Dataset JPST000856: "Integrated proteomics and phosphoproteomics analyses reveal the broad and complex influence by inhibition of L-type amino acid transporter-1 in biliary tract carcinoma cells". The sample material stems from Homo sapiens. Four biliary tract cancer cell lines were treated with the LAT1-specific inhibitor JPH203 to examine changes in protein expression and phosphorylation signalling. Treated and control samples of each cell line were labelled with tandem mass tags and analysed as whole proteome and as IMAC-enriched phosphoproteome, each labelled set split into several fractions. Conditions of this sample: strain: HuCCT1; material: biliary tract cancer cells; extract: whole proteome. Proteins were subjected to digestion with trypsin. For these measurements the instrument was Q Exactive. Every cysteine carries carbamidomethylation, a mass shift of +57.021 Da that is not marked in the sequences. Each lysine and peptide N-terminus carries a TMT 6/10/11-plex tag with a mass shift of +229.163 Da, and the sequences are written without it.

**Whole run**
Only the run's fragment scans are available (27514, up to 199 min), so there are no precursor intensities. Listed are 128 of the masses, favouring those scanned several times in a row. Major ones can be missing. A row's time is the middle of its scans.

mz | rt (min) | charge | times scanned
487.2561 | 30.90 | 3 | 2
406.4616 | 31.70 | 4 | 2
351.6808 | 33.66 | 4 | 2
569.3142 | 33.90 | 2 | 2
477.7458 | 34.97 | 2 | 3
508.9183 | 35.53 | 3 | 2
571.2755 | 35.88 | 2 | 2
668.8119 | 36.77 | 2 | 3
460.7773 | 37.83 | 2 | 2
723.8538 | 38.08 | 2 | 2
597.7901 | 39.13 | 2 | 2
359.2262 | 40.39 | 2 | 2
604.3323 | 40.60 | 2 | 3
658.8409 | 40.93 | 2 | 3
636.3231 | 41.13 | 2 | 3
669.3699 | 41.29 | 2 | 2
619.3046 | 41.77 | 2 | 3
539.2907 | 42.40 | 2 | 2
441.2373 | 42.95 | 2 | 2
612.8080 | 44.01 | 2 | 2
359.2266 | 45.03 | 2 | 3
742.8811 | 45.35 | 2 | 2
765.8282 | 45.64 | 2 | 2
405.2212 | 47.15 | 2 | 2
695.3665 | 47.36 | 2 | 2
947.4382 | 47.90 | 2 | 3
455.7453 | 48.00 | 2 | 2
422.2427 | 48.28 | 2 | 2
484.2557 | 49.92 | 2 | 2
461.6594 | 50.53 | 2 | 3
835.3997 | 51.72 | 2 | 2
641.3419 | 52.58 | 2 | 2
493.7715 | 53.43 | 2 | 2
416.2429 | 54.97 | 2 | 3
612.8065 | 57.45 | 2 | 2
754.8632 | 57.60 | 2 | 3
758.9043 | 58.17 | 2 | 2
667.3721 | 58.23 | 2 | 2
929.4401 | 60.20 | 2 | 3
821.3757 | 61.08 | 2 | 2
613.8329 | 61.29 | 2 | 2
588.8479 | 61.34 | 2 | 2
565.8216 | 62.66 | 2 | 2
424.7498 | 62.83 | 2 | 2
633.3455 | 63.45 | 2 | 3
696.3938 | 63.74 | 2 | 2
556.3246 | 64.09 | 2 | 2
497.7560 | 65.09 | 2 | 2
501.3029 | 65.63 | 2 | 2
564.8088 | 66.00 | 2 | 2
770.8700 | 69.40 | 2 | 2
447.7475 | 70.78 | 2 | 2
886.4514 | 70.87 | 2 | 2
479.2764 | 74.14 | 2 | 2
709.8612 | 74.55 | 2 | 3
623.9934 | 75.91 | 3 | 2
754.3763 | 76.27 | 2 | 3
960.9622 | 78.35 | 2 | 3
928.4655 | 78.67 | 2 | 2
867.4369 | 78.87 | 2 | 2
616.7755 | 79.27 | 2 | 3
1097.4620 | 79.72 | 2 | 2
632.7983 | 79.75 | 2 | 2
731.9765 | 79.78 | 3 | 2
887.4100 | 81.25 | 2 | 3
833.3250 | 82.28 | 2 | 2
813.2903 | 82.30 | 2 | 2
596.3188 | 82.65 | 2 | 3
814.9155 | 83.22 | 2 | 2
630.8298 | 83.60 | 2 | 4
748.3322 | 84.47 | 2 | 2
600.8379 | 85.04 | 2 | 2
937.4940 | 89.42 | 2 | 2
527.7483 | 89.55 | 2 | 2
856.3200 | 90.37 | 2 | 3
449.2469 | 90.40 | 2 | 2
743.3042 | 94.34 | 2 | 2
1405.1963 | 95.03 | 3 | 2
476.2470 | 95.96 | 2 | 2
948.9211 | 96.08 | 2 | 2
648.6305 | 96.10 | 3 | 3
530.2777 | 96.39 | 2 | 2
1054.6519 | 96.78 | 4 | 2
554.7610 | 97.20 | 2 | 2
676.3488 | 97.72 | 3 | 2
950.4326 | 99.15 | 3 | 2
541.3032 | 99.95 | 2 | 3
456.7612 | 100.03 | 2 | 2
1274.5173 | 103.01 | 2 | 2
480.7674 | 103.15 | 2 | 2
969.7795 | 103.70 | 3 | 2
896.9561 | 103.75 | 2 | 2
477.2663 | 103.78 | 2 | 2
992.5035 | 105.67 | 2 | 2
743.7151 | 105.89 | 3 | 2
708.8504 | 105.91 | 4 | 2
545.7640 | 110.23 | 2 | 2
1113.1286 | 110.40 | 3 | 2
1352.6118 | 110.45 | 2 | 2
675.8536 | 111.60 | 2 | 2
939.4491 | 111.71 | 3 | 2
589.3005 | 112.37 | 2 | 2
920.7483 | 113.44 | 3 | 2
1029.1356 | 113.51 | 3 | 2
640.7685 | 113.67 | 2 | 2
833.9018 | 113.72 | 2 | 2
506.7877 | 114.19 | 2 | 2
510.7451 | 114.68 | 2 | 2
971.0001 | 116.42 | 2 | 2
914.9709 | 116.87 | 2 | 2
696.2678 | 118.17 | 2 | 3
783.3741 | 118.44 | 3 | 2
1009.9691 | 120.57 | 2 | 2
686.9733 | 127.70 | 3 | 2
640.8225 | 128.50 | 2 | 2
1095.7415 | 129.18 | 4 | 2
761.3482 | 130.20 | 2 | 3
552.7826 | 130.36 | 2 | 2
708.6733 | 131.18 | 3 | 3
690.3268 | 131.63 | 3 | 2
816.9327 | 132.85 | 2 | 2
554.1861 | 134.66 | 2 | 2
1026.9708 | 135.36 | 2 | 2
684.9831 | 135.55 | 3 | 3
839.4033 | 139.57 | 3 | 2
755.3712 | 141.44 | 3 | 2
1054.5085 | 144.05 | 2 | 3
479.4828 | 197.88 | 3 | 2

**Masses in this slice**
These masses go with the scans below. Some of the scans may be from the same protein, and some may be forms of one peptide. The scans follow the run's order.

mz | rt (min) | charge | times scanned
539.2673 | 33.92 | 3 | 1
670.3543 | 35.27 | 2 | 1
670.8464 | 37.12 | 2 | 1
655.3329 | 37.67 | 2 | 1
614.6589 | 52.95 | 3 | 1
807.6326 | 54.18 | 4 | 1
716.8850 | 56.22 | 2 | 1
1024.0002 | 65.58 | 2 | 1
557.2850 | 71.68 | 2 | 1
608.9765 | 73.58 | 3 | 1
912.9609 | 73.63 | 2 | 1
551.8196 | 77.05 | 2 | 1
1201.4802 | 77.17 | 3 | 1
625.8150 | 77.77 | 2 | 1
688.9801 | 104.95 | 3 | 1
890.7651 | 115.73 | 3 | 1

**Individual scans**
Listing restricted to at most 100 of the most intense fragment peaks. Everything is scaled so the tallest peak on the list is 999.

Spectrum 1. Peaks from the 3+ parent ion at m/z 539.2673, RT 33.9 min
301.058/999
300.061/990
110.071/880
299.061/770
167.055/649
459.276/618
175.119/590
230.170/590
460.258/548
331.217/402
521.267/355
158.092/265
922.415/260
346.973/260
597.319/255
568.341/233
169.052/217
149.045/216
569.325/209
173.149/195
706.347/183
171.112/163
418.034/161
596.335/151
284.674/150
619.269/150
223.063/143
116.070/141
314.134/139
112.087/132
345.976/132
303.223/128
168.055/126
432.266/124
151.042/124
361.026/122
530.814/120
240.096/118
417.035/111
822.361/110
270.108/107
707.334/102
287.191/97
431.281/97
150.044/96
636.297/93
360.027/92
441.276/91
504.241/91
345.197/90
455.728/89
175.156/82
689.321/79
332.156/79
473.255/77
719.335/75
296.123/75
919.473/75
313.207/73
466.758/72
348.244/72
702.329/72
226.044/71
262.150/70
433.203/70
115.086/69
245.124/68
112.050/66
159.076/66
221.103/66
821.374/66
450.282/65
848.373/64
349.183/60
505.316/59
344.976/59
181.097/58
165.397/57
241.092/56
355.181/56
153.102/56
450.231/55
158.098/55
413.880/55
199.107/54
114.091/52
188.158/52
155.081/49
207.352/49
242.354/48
Labelled peaks: y1 = 175.12 | y2 = 262.15 | y3 = 349.18 | y4 = 450.23 | y5 = 521.27 | y7 = 706.35 | y8 = 821.37 | y9 = 922.42 | b1 = 331.22 | b2 = 460.26 | b3 = 597.32 | b6^2 = 455.73 | y1-NH3 = 158.09 | y2-NH3 = 245.12 | y3-NH3 = 332.16 | y4-NH3 = 433.20 | y5-NH3 = 504.24 | y7-NH3 = 689.32 | a1 = 303.22 | a2 = 432.27 | a3 = 569.33 | PTD-H2O internal = 296.12 | PTD internal = 314.13 | immonium H = 110.07 | immonium R-NH3 = 112.09 | cleaved tag = 230.17
Interpretation: TQ[Deamidated]HPTDANATSSR
Confidence: likely, 80%
Next best: TQHPTDAN[Deamidated]ATSSR [long shot, 15%]

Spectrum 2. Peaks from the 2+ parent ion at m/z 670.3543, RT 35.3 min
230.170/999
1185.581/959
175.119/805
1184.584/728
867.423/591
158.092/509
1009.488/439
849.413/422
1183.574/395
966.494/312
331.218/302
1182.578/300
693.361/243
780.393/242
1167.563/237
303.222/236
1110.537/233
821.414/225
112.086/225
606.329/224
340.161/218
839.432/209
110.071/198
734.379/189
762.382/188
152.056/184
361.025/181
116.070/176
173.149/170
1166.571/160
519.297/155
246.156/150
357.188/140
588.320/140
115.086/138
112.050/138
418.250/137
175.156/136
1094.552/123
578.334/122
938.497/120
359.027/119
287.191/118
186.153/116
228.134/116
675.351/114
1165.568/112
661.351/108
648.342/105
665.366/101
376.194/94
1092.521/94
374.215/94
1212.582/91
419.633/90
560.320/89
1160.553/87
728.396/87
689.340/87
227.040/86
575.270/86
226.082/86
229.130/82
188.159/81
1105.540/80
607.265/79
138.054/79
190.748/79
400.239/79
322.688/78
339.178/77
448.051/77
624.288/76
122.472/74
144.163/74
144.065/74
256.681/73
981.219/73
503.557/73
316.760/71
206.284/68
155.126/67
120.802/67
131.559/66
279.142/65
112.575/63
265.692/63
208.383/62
Labelled peaks: y1 = 175.12 | y2 = 246.16 | y3 = 374.22 | y5 = 560.32 | y7 = 734.38 | y8 = 821.41 | y10 = 1009.49 | b1 = 331.22 | b2 = 418.25 | b3 = 519.30 | b4 = 606.33 | b5 = 693.36 | b6 = 780.39 | b7 = 867.42 | b8 = 966.49 | b9 = 1094.55 | y1-NH3 = 158.09 | y2-NH3 = 229.13 | y3-NH3 = 357.19 | b2-H2O = 400.24 | b4-H2O = 588.32 | b5-H2O = 675.35 | b6-H2O = 762.38 | b7-H2O = 849.41 | a1 = 303.22 | a4 = 578.33 | a5 = 665.37 | a7 = 839.43 | a8 = 938.50 | precursor-H2O^2 = 661.35 | VQ internal = 228.13 | immonium R-NH3 = 112.09 | cleaved tag = 230.17
Interpretation: TSTSSSSVQAR
Confidence: near certain, 99%
Next best: -

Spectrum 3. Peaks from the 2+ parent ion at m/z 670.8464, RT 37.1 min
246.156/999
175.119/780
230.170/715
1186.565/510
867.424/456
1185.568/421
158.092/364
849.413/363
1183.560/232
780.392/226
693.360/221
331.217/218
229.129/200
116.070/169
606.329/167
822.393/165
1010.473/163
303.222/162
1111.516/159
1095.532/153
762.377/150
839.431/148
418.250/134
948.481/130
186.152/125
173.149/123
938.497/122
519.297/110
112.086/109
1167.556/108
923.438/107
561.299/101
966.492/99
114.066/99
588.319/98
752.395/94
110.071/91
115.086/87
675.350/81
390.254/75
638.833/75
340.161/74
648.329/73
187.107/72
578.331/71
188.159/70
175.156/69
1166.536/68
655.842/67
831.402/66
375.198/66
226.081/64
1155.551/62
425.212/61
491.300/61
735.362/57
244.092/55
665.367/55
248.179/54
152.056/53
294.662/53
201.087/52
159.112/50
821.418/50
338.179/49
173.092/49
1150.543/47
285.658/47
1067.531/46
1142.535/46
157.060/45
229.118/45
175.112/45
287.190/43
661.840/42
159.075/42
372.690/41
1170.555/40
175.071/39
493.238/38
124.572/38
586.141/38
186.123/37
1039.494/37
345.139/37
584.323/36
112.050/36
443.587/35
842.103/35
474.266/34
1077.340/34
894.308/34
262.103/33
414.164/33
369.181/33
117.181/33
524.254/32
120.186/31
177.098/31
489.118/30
Against scan 2, the neutral mass is about 0.98 Da heavier. Shared peaks include that scan's b3, b4, b5, b6, b7, b8, y1 and y2. Moved by the same mass: scan 2's b9 to 1095.53, y3 to 375.20, y5 to 561.30, y7 to 735.36, y8 to 822.39.
Labelled peaks: y1 = 175.12 | y2 = 246.16 | y3 = 375.20 | y4 = 474.27 | y5 = 561.30 | y6 = 648.33 | y7 = 735.36 | y8 = 822.39 | y9 = 923.44 | y10 = 1010.47 | b1 = 331.22 | b2 = 418.25 | b3 = 519.30 | b4 = 606.33 | b5 = 693.36 | b6 = 780.39 | b7 = 867.42 | b8 = 966.49 | b9 = 1095.53 | y1-NH3 = 158.09 | y2-NH3 = 229.13 | b4-H2O = 588.32 | b5-H2O = 675.35 | b6-H2O = 762.38 | b7-H2O = 849.41 | b8-H2O = 948.48 | a1 = 303.22 | a2 = 390.25 | a3 = 491.30 | a4 = 578.33 | a5 = 665.37 | a6 = 752.40 | a7 = 839.43 | a8 = 938.50 | precursor-H2O^2 = 661.84 | SS-H2O internal = 157.06 | SV-CO internal = 159.11 | Q[Deamidated]A-CO internal = 173.09 | SS internal = 175.07 | SV internal = 187.11 | Q[Deamidated]A internal = 201.09 | VQ[Deamidated] internal = 229.12 | SSS-H2O internal = 244.09 | SSS internal = 262.10 | immonium R-NH3 = 112.09 | cleaved tag = 230.17
Interpretation: TSTSSSSVQ[Deamidated]AR
Confidence: near certain, 99%
Next best: -

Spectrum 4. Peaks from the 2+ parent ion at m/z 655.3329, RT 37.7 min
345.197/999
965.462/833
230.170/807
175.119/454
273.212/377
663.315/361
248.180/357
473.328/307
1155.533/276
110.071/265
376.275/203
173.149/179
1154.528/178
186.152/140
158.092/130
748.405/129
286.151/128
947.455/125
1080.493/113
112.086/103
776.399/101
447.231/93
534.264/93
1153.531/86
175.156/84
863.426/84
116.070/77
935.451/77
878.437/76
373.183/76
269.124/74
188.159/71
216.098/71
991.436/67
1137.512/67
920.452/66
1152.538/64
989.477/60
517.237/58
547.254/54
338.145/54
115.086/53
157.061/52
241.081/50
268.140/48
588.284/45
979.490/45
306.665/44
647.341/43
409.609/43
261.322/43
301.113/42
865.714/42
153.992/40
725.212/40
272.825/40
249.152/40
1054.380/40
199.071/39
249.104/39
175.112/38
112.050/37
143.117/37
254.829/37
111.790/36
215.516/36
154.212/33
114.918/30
Labelled peaks: y1 = 175.12 | y4 = 447.23 | y5 = 534.26 | y6 = 647.34 | y9 = 878.44 | y10 = 965.46 | b1 = 345.20 | b5 = 663.32 | b6 = 776.40 | b7 = 863.43 | b8 = 920.45 | y1-NH3 = 158.09 | y2-NH3 = 286.15 | y3-NH3 = 373.18 | y5-NH3 = 517.24 | y10-H2O = 947.46 | b4-H2O = 588.28 | b9-H2O = 989.48 | a6 = 748.41 | SQ internal = 216.10 | immonium R-NH3 = 112.09 | cleaved tag = 230.17
Interpretation: N[Deamidated]SSSGISGSQR
Confidence: near certain, 99%
Next best: -

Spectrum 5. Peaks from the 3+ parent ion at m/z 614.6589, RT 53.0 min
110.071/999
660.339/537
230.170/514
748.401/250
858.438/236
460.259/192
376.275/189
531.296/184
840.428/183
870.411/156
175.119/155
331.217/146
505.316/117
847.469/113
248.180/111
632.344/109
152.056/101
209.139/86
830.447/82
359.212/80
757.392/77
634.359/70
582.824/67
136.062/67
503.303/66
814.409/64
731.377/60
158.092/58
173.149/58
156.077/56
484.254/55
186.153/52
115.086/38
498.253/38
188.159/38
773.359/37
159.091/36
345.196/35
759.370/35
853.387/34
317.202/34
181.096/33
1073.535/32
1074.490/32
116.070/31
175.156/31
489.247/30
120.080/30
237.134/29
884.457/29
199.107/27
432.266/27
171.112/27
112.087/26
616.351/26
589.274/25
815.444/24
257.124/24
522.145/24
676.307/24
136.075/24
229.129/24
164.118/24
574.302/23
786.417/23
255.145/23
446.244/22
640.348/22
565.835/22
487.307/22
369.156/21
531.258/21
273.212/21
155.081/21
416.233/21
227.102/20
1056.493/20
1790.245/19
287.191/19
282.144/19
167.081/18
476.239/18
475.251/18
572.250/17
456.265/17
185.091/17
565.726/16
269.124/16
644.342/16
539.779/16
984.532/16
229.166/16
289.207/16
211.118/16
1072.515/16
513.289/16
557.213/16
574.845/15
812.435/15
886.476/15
Labelled peaks: y1 = 376.28 | y2 = 505.32 | y3 = 634.36 | y4 = 748.40 | y5 = 847.47 | y6 = 984.53 | b1 = 331.22 | b2 = 460.26 | b3 = 531.30 | b4 = 660.34 | b5 = 757.39 | b6 = 858.44 | b7^2 = 498.25 | y2-H2O = 487.31 | y3-H2O = 616.35 | y4-NH3 = 731.38 | y5-NH3 = 830.45 | y6-NH3^2 = 484.25 | b3-H2O = 513.29 | b6-H2O = 840.43 | b7-H2O^2 = 489.25 | a2 = 432.27 | a3 = 503.30 | a4 = 632.34 | PT-CO internal = 171.11 | PT-H2O internal = 181.10 | PT internal = 199.11 | HV-CO internal = 209.14 | EP internal = 227.10 | HV internal = 237.13 | immonium H = 110.07 | cleaved tag = 230.17
Interpretation: TEAEPTHVNEEK
Confidence: near certain, 99%
Next best: -
Probably mixed in: EPPSPGMER (2+, m/z 614.81): y1 = 175.12 | b2 = 456.27 | y5 = 589.27 | b4 = 640.35 | y6 = 676.31 | y7 = 773.36 | y8 = 870.41

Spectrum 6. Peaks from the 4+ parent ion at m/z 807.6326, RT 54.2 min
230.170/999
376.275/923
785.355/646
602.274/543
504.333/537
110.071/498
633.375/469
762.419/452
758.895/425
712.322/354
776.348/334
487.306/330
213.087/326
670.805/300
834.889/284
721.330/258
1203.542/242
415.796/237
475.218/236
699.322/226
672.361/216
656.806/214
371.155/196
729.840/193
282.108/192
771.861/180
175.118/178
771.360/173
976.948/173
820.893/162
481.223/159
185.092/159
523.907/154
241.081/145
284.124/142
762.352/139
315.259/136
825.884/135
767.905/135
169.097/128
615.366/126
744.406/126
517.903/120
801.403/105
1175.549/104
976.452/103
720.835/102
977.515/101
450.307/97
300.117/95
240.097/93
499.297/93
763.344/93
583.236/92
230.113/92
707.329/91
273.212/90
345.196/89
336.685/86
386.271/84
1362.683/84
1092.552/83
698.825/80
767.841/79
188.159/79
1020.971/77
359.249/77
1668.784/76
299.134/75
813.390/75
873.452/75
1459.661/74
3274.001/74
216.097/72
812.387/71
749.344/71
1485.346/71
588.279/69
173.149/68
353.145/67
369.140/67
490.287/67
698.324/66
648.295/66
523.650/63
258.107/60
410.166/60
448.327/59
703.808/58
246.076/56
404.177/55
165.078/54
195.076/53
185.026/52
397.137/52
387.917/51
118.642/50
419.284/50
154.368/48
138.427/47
Labelled peaks: y1 = 376.28 | y2 = 504.33 | y3 = 633.38 | y4 = 762.42 | y6 = 977.52 | b1 = 386.27 | b5 = 672.36 | b5^2 = 336.69 | b6 = 801.40 | b10 = 1203.54 | b10^2 = 602.27 | b11^2 = 670.81 | b12^2 = 721.33 | b12^3 = 481.22 | b13^2 = 785.36 | b13^3 = 523.91 | b14 = 1668.78 | b14^2 = 834.89 | b17^2 = 976.45 | y1-NH3 = 359.25 | y2-NH3 = 487.31 | y3-H2O = 615.37 | y4-H2O = 744.41 | y5-NH3 = 873.45 | y12-H2O^2 = 771.36 | y12-NH3^2 = 771.86 | y13-H2O^2 = 820.89 | b12-H2O^2 = 712.32 | b13-H2O^2 = 776.35 | b14-H2O^2 = 825.88 | a10 = 1175.55 | PA internal = 169.10 | SP internal = 185.09 | PD internal = 213.09 | SQ internal = 216.10 | TQ internal = 230.11 | QE-H2O internal = 240.10 | QE internal = 258.11 | DSP-H2O internal = 282.11 | PAD internal = 284.12 | DSP internal = 300.12 | PADS internal = 371.16 | PADSPD internal = 583.24 | immonium H = 110.07 | cleaved tag = 230.17 | b17^2 isotope = 976.95
Interpretation: RGGGDEESGEHTQVPADSPDSQEEQK
Confidence: near certain, 99%
Next best: -

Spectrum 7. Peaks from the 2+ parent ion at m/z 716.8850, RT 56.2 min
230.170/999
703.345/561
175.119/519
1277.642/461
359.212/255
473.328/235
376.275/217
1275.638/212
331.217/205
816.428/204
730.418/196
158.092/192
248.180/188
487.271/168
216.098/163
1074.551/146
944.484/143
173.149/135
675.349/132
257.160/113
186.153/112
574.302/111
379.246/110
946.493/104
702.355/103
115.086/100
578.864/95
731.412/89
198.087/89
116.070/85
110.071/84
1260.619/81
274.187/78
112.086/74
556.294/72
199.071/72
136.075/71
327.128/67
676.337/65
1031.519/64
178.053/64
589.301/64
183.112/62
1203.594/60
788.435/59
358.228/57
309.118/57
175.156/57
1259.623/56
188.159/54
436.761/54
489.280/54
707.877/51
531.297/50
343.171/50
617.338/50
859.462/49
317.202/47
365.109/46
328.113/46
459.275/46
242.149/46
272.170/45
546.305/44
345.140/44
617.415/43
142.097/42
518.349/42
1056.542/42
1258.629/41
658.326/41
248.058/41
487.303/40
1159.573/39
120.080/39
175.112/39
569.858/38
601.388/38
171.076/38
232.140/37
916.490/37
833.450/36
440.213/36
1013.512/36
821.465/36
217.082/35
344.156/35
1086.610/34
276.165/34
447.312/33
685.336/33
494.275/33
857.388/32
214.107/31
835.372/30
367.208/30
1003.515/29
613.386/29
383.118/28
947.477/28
Labelled peaks: y1 = 175.12 | y2 = 274.19 | y4 = 489.28 | y5 = 617.34 | y6 = 730.42 | y7 = 859.46 | y8 = 946.49 | y9 = 1074.55 | b1 = 359.21 | b2 = 487.27 | b3 = 574.30 | b4 = 703.35 | b5 = 816.43 | b6 = 944.48 | b7 = 1031.52 | b8 = 1159.57 | y1-NH3 = 158.09 | y2-NH3 = 257.16 | y9-H2O = 1056.54 | b3-H2O = 556.29 | b4-H2O = 685.34 | b7-H2O = 1013.51 | a1 = 331.22 | a2 = 459.28 | a3 = 546.31 | a4 = 675.35 | a5 = 788.44 | a6 = 916.49 | precursor-H2O^2 = 707.88 | QSE-H2O internal = 327.13 | QSQ internal = 344.16 | QSE internal = 345.14 | immonium R-NH3 = 112.09 | cleaved tag = 230.17
Interpretation: Q[Deamidated]QSELQSQVR
Confidence: near certain, 99%
Next best: -

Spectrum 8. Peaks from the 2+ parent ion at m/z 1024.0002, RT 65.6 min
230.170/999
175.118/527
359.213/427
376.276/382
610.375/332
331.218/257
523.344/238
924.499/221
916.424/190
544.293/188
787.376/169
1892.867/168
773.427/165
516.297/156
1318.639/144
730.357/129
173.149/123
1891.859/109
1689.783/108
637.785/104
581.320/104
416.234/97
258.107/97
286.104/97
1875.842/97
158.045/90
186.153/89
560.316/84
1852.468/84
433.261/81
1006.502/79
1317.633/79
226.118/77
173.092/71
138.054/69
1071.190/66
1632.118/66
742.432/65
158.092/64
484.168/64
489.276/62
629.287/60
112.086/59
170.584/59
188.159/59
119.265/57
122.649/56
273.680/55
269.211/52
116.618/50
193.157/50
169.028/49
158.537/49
Labelled peaks: y1 = 175.12 | y5 = 489.28 | y6 = 560.32 | y9 = 773.43 | y14 = 1317.63 | b1 = 359.21 | b2 = 416.23 | b3 = 544.29 | b5 = 730.36 | b6 = 787.38 | b7 = 916.42 | y1-NH3 = 158.09 | a1 = 331.22 | a3 = 516.30 | immonium R-NH3 = 112.09 | cleaved tag = 230.17
Interpretation: EGQGEGETQEAAAATAAAR
Confidence: near certain, 99%
Next best: -

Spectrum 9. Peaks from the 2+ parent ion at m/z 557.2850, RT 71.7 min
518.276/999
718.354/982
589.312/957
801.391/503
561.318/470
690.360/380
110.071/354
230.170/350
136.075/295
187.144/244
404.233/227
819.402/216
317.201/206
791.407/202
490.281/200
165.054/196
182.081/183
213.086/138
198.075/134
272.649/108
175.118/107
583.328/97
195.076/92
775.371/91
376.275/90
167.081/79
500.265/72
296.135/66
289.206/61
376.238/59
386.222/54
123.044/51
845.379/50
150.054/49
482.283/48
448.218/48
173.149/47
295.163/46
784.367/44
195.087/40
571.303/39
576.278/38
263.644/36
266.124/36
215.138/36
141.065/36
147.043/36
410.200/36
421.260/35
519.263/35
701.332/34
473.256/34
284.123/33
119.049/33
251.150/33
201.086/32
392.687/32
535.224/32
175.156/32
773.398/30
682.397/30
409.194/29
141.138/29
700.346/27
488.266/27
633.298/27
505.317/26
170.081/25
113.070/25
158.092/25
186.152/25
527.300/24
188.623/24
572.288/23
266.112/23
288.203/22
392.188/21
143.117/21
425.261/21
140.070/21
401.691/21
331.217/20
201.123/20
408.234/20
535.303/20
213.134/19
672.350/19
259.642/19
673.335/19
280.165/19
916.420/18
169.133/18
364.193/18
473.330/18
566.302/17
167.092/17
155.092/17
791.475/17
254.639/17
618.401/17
Labelled peaks: y1 = 182.08 | y2 = 295.16 | b1 = 317.20 | b2 = 404.23 | b3 = 518.28 | b4 = 589.31 | b5 = 718.35 | b6 = 819.40 | b2-H2O = 386.22 | b3-H2O = 500.27 | b4-H2O = 571.30 | b4-NH3 = 572.29 | b5-H2O = 700.35 | b5-NH3 = 701.33 | b6-H2O = 801.39 | a1 = 289.21 | a2 = 376.24 | a3 = 490.28 | a4 = 561.32 | a5 = 690.36 | a6 = 791.41 | TL-CO internal = 187.14 | AE internal = 201.09 | TL internal = 215.14 | immonium Y = 136.08 | cleaved tag = 230.17
Interpretation: SSNAETLY
Confidence: near certain, 99%
Next best: -

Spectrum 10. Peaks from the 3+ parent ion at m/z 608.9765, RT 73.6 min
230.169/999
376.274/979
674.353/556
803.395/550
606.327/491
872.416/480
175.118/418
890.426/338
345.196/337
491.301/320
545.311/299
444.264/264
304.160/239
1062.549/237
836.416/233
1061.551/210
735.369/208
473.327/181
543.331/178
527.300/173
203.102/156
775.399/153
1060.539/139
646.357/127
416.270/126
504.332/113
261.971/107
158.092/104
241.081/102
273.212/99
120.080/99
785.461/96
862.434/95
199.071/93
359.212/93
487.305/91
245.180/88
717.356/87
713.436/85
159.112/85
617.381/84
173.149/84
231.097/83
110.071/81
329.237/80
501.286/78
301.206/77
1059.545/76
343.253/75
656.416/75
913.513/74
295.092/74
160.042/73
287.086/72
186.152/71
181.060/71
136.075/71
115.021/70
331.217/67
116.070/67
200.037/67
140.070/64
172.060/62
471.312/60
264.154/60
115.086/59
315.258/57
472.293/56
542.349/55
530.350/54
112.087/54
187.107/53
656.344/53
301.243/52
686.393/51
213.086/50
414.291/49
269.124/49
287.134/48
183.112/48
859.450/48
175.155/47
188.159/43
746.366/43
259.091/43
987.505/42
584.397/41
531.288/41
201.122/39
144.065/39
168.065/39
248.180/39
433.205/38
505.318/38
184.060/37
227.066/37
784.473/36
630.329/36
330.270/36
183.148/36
Labelled peaks: y1 = 376.27 | y2 = 491.30 | y3 = 606.33 | y4 = 735.37 | y5 = 836.42 | b1 = 345.20 | b2 = 444.26 | b3 = 545.31 | b4 = 674.35 | b5 = 803.40 | b6 = 890.43 | y4-H2O = 717.36 | b3-H2O = 527.30 | b4-H2O = 656.34 | b6-H2O = 872.42 | a2 = 416.27 | a4 = 646.36 | a5 = 775.40 | a6 = 862.43 | SV-CO internal = 159.11 | VT-H2O internal = 183.11 | SV internal = 187.11 | VT internal = 201.12 | TE-CO internal = 203.10 | TE-H2O internal = 213.09 | TE internal = 231.10 | EE-H2O internal = 241.08 | EE internal = 259.09 | cleaved tag = 230.17
Interpretation: DVTEESVTEDDK
Confidence: near certain, 99%
Next best: -

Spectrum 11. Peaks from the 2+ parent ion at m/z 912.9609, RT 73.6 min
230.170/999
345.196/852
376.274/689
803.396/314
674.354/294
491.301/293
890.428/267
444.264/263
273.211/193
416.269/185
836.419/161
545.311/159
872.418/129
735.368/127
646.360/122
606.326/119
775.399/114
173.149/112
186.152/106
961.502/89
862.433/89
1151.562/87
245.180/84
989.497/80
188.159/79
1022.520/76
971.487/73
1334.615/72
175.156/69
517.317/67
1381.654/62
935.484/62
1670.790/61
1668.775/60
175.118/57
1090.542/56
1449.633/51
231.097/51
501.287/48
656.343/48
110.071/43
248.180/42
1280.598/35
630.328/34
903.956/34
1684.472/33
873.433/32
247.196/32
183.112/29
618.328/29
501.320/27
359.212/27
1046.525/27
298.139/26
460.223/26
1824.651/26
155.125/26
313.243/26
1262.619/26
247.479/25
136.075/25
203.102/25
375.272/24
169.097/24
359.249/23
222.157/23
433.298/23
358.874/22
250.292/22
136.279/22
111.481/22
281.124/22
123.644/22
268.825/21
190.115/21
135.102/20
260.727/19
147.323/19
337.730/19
Same neutral mass as scan 10, at another charge and at about the same time. Recurring here: that scan's b4, b5, b6, y1, y2, y3, y4 and y5.
Labelled peaks: y1 = 376.27 | y2 = 491.30 | y3 = 606.33 | y4 = 735.37 | y5 = 836.42 | y6 = 935.48 | y7 = 1022.52 | y8 = 1151.56 | y9 = 1280.60 | y10 = 1381.65 | b1 = 345.20 | b2 = 444.26 | b3 = 545.31 | b4 = 674.35 | b5 = 803.40 | b6 = 890.43 | b7 = 989.50 | b8 = 1090.54 | b10 = 1334.62 | b11 = 1449.63 | y1-NH3 = 359.25 | b4-H2O = 656.34 | b6-H2O = 872.42 | b7-H2O = 971.49 | a2 = 416.27 | a3 = 517.32 | a4 = 646.36 | a5 = 775.40 | a6 = 862.43 | a7 = 961.50 | precursor-H2O^2 = 903.96 | TE-CO internal = 203.10 | TE internal = 231.10 | cleaved tag = 230.17
Interpretation: DVTEESVTEDDK
Confidence: near certain, 99%
Next best: -

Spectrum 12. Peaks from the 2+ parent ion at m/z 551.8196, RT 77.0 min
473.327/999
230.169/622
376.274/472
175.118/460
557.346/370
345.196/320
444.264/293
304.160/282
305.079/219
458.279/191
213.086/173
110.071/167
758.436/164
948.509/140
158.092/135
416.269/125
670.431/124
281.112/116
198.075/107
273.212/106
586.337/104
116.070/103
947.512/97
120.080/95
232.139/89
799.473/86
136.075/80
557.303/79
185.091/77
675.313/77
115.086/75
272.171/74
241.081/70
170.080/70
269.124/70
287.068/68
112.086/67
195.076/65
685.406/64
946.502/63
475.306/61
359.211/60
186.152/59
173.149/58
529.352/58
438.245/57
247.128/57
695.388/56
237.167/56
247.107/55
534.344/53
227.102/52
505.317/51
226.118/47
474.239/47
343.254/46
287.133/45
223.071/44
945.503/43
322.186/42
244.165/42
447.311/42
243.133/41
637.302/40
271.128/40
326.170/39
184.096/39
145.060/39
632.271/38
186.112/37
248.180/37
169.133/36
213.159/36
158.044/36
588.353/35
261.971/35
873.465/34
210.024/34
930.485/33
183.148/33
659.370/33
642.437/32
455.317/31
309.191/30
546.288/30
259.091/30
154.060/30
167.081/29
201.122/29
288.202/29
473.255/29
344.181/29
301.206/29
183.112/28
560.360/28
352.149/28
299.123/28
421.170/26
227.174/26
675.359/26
Labelled peaks: y1 = 175.12 | y2 = 304.16 | y4 = 546.29 | y5 = 659.37 | y6 = 758.44 | b1 = 345.20 | b2 = 444.26 | b3 = 557.35 | b4 = 670.43 | b5 = 799.47 | y1-NH3 = 158.09 | y2-NH3 = 287.13 | a2 = 416.27 | a3 = 529.35 | a4 = 642.44 | immonium R-NH3 = 112.09 | cleaved tag = 230.17
Interpretation: DVLLEER
Confidence: near certain, 99%
Next best: -

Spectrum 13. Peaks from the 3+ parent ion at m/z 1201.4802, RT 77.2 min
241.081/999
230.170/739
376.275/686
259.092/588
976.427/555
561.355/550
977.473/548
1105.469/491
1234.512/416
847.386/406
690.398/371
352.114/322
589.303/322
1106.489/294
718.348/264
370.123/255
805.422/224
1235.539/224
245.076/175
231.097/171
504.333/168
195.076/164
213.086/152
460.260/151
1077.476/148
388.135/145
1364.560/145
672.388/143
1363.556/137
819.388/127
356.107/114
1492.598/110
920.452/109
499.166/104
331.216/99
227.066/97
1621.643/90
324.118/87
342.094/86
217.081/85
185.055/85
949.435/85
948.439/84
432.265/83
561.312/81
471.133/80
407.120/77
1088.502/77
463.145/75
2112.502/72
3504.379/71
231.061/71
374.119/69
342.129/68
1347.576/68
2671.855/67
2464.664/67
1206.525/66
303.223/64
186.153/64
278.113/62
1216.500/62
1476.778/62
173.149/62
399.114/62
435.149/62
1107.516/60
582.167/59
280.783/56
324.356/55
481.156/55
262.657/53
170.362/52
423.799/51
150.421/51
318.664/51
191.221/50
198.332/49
Labelled peaks: y1 = 376.28 | y2 = 504.33 | y3 = 561.36 | y4 = 690.40 | y5 = 805.42 | y6 = 920.45 | y7 = 977.47 | b1 = 331.22 | b2 = 460.26 | b3 = 589.30 | b4 = 718.35 | b5 = 847.39 | b6 = 976.43 | b7 = 1105.47 | b8 = 1234.51 | b9 = 1363.56 | b10 = 1492.60 | b11 = 1621.64 | y4-H2O = 672.39 | y8-H2O = 1088.50 | y10-NH3 = 1347.58 | b8-H2O = 1216.50 | a1 = 303.22 | a2 = 432.27 | a3 = 561.31 | a5 = 819.39 | a6 = 948.44 | a7 = 1077.48 | a8 = 1206.53 | ED-CO internal = 217.08 | ED-H2O internal = 227.07 | DD internal = 231.06 | EE-CO internal = 231.10 | EE-H2O internal = 241.08 | ED internal = 245.08 | EE internal = 259.09 | EED-H2O internal = 356.11 | EEE-H2O internal = 370.12 | EED internal = 374.12 | EEE internal = 388.14 | cleaved tag = 230.17 | a6 isotope = 949.44 | b9 isotope = 1364.56
Interpretation: TEEEEEEEEEEEEDDEEEEGDDEGQK
Confidence: near certain, 99%
Next best: -

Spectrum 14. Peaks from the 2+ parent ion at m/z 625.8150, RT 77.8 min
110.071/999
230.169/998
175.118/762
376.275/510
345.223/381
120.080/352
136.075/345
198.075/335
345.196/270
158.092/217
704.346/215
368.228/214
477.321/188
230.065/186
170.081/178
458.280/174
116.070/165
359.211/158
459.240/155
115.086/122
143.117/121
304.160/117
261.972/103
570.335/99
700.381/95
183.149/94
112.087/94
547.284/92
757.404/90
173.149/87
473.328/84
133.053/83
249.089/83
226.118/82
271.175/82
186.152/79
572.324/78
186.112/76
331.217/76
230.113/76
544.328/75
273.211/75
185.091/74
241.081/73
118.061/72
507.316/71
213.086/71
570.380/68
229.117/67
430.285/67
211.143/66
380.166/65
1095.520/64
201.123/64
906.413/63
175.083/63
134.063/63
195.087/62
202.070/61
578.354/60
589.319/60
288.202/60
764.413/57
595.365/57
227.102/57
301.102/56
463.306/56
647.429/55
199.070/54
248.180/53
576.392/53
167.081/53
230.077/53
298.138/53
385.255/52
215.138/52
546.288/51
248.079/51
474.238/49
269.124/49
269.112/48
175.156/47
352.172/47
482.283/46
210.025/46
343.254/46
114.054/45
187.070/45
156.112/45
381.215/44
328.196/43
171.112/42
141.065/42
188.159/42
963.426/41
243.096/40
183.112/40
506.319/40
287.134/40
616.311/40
Labelled peaks: y1 = 175.12 | y2 = 288.20 | y3 = 345.22 | y5 = 547.28 | b1 = 345.20 | b2 = 458.28 | b3 = 589.32 | b4 = 704.35 | b6 = 906.41 | b7 = 963.43 | y1-NH3 = 158.09 | y2-NH3 = 271.18 | y3-NH3 = 328.20 | a2 = 430.29 | immonium R-NH3 = 112.09 | cleaved tag = 230.17
Interpretation: DLMDSN[Deamidated]GIR
Confidence: near certain, 99%
Next best: -

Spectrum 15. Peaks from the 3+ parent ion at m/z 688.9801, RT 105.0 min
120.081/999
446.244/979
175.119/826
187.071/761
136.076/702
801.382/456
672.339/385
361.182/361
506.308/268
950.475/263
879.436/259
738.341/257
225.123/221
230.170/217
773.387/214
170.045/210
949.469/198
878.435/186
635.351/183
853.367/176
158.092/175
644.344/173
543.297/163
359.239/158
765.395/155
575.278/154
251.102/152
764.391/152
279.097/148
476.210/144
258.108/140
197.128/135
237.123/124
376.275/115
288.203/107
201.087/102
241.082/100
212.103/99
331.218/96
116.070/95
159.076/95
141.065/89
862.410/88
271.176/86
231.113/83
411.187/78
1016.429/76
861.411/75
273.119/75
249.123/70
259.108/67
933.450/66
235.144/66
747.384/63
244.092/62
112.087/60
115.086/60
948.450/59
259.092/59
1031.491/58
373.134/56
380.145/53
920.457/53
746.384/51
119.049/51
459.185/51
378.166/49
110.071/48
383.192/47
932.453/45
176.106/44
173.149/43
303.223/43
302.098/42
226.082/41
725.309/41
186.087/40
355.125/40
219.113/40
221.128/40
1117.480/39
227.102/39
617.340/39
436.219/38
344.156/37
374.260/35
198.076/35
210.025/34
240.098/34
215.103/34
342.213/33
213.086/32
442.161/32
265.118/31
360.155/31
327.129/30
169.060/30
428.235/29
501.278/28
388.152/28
Labelled peaks: y1 = 175.12 | y3 = 361.18 | y4 = 476.21 | y5 = 575.28 | y6 = 738.34 | y7 = 853.37 | y8 = 1016.43 | y9 = 1117.48 | b1 = 331.22 | b2 = 446.24 | b3 = 543.30 | b4 = 672.34 | b5 = 801.38 | b6 = 948.45 | y1-NH3 = 158.09 | y2-NH3 = 273.12 | y3-NH3 = 344.16 | y4-NH3 = 459.19 | b2-H2O = 428.24 | b7-H2O = 1031.49 | a1 = 303.22 | a4 = 644.34 | a5 = 773.39 | a6 = 920.46 | DA-CO internal = 159.08 | DA internal = 187.07 | DP internal = 213.09 | VD internal = 215.10 | FT-CO internal = 221.13 | PE internal = 227.10 | FT-H2O internal = 231.11 | TY-CO internal = 237.12 | EE-H2O internal = 241.08 | FT internal = 249.12 | YD-CO internal = 251.10 | EE internal = 259.09 | TY internal = 265.12 | YD internal = 279.10 | DAD internal = 302.10 | EFT-H2O internal = 360.16 | EFT internal = 378.17 | TYD internal = 380.15 | YDY internal = 442.16 | immonium R-NH3 = 112.09 | immonium F = 120.08 | immonium Y = 136.08 | cleaved tag = 230.17
Interpretation: TDPEEFTYDYVDADR
Confidence: near certain, 99%
Next best: -

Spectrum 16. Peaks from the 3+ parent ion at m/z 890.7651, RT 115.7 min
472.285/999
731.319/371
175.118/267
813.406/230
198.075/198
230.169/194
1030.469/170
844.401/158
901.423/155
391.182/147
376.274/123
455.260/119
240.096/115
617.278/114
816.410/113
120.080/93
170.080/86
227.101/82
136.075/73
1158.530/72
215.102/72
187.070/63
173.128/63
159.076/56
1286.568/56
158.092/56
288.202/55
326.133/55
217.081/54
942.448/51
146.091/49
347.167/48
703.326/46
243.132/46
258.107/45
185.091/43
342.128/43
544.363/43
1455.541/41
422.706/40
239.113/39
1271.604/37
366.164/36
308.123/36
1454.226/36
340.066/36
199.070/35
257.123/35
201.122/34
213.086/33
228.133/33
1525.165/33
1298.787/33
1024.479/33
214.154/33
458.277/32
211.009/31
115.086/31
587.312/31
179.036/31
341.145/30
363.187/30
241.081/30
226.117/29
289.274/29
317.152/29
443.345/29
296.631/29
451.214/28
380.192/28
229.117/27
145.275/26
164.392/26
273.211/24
Labelled peaks: y1 = 175.12 | y2 = 288.20 | y4 = 472.29 | y5 = 587.31 | y7 = 813.41 | y8 = 942.45 | y11 = 1271.60 | b4 = 731.32 | b5 = 844.40 | b6 = 901.42 | b7 = 1030.47 | b8 = 1158.53 | y1-NH3 = 158.09 | y4-NH3 = 455.26 | y4-NH3^2 = 228.13 | a4 = 703.33 | a5 = 816.41 | GE-CO internal = 159.08 | SL-CO internal = 173.13 | PS internal = 185.09 | GE internal = 187.07 | ES-H2O internal = 199.07 | SL internal = 201.12 | DP internal = 213.09 | ES internal = 217.08 | PE internal = 227.10 | N[Deamidated]L internal = 229.12 | EQ-H2O internal = 240.10 | LE internal = 243.13 | QQ internal = 257.12 | EQ internal = 258.11 | PEN[Deamidated] internal = 342.13 | cleaved tag = 230.17
Interpretation: CPEN[Deamidated]LGEQQLESLEPEDPSLR
Confidence: toss-up, 45%
Next best: -

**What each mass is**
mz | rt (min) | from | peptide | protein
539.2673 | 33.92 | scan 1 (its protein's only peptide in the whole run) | TQ[Deamidated]HPTDANATSSR (site uncertain) | KIF18B (rests on one peptide)
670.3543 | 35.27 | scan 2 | TSTSSSSVQAR | ACIN1
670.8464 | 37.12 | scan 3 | TSTSSSSVQ[Deamidated]AR | ACIN1
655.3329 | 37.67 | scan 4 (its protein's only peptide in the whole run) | N[Deamidated]SSSGISGSQR | HTRA2 (rests on one peptide)
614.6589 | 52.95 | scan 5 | TEAEPTHVNEEK | AKAP12
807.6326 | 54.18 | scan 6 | RGGGDEESGEHTQVPADSPDSQEEQK | AKAP12
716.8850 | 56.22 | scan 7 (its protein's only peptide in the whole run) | Q[Deamidated]QSELQSQVR | LASP1 (rests on one peptide)
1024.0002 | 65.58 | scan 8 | EGQGEGETQEAAAATAAAR | EPPK1
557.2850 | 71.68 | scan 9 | SSNAETLY | PSME3
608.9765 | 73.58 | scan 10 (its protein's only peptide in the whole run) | DVTEESVTEDDK | OCC1 (rests on one peptide)
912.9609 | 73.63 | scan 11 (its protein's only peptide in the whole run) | DVTEESVTEDDK | OCC1 (rests on one peptide)
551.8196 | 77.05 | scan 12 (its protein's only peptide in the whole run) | DVLLEER | CDK13 (rests on one peptide)
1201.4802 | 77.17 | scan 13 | TEEEEEEEEEEEEDDEEEEGDDEGQK | ACIN1
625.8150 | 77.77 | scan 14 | DLMDSN[Deamidated]GIR | DNAJC13
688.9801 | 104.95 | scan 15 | TDPEEFTYDYVDADR | AFAP1L2
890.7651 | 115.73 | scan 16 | CPEN[Deamidated]LGEQQLESLEPEDPSLR (only a guess) | AFAP1L2, if the peptide is right

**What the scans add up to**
- Scans 2, 3 and 13: 2 peptides of Apoptotic chromatin condensation inducer in the nucleus (ACIN1, Q9UKV3). These scans cover residues 269-294 and 697-707 of its 1341 residues.
- Scans 5 and 6: 2 peptides of A-kinase anchor protein 12 (AKAP12, Q02952). These scans cover residues 537-562 and 1346-1357 of its 1782 residues.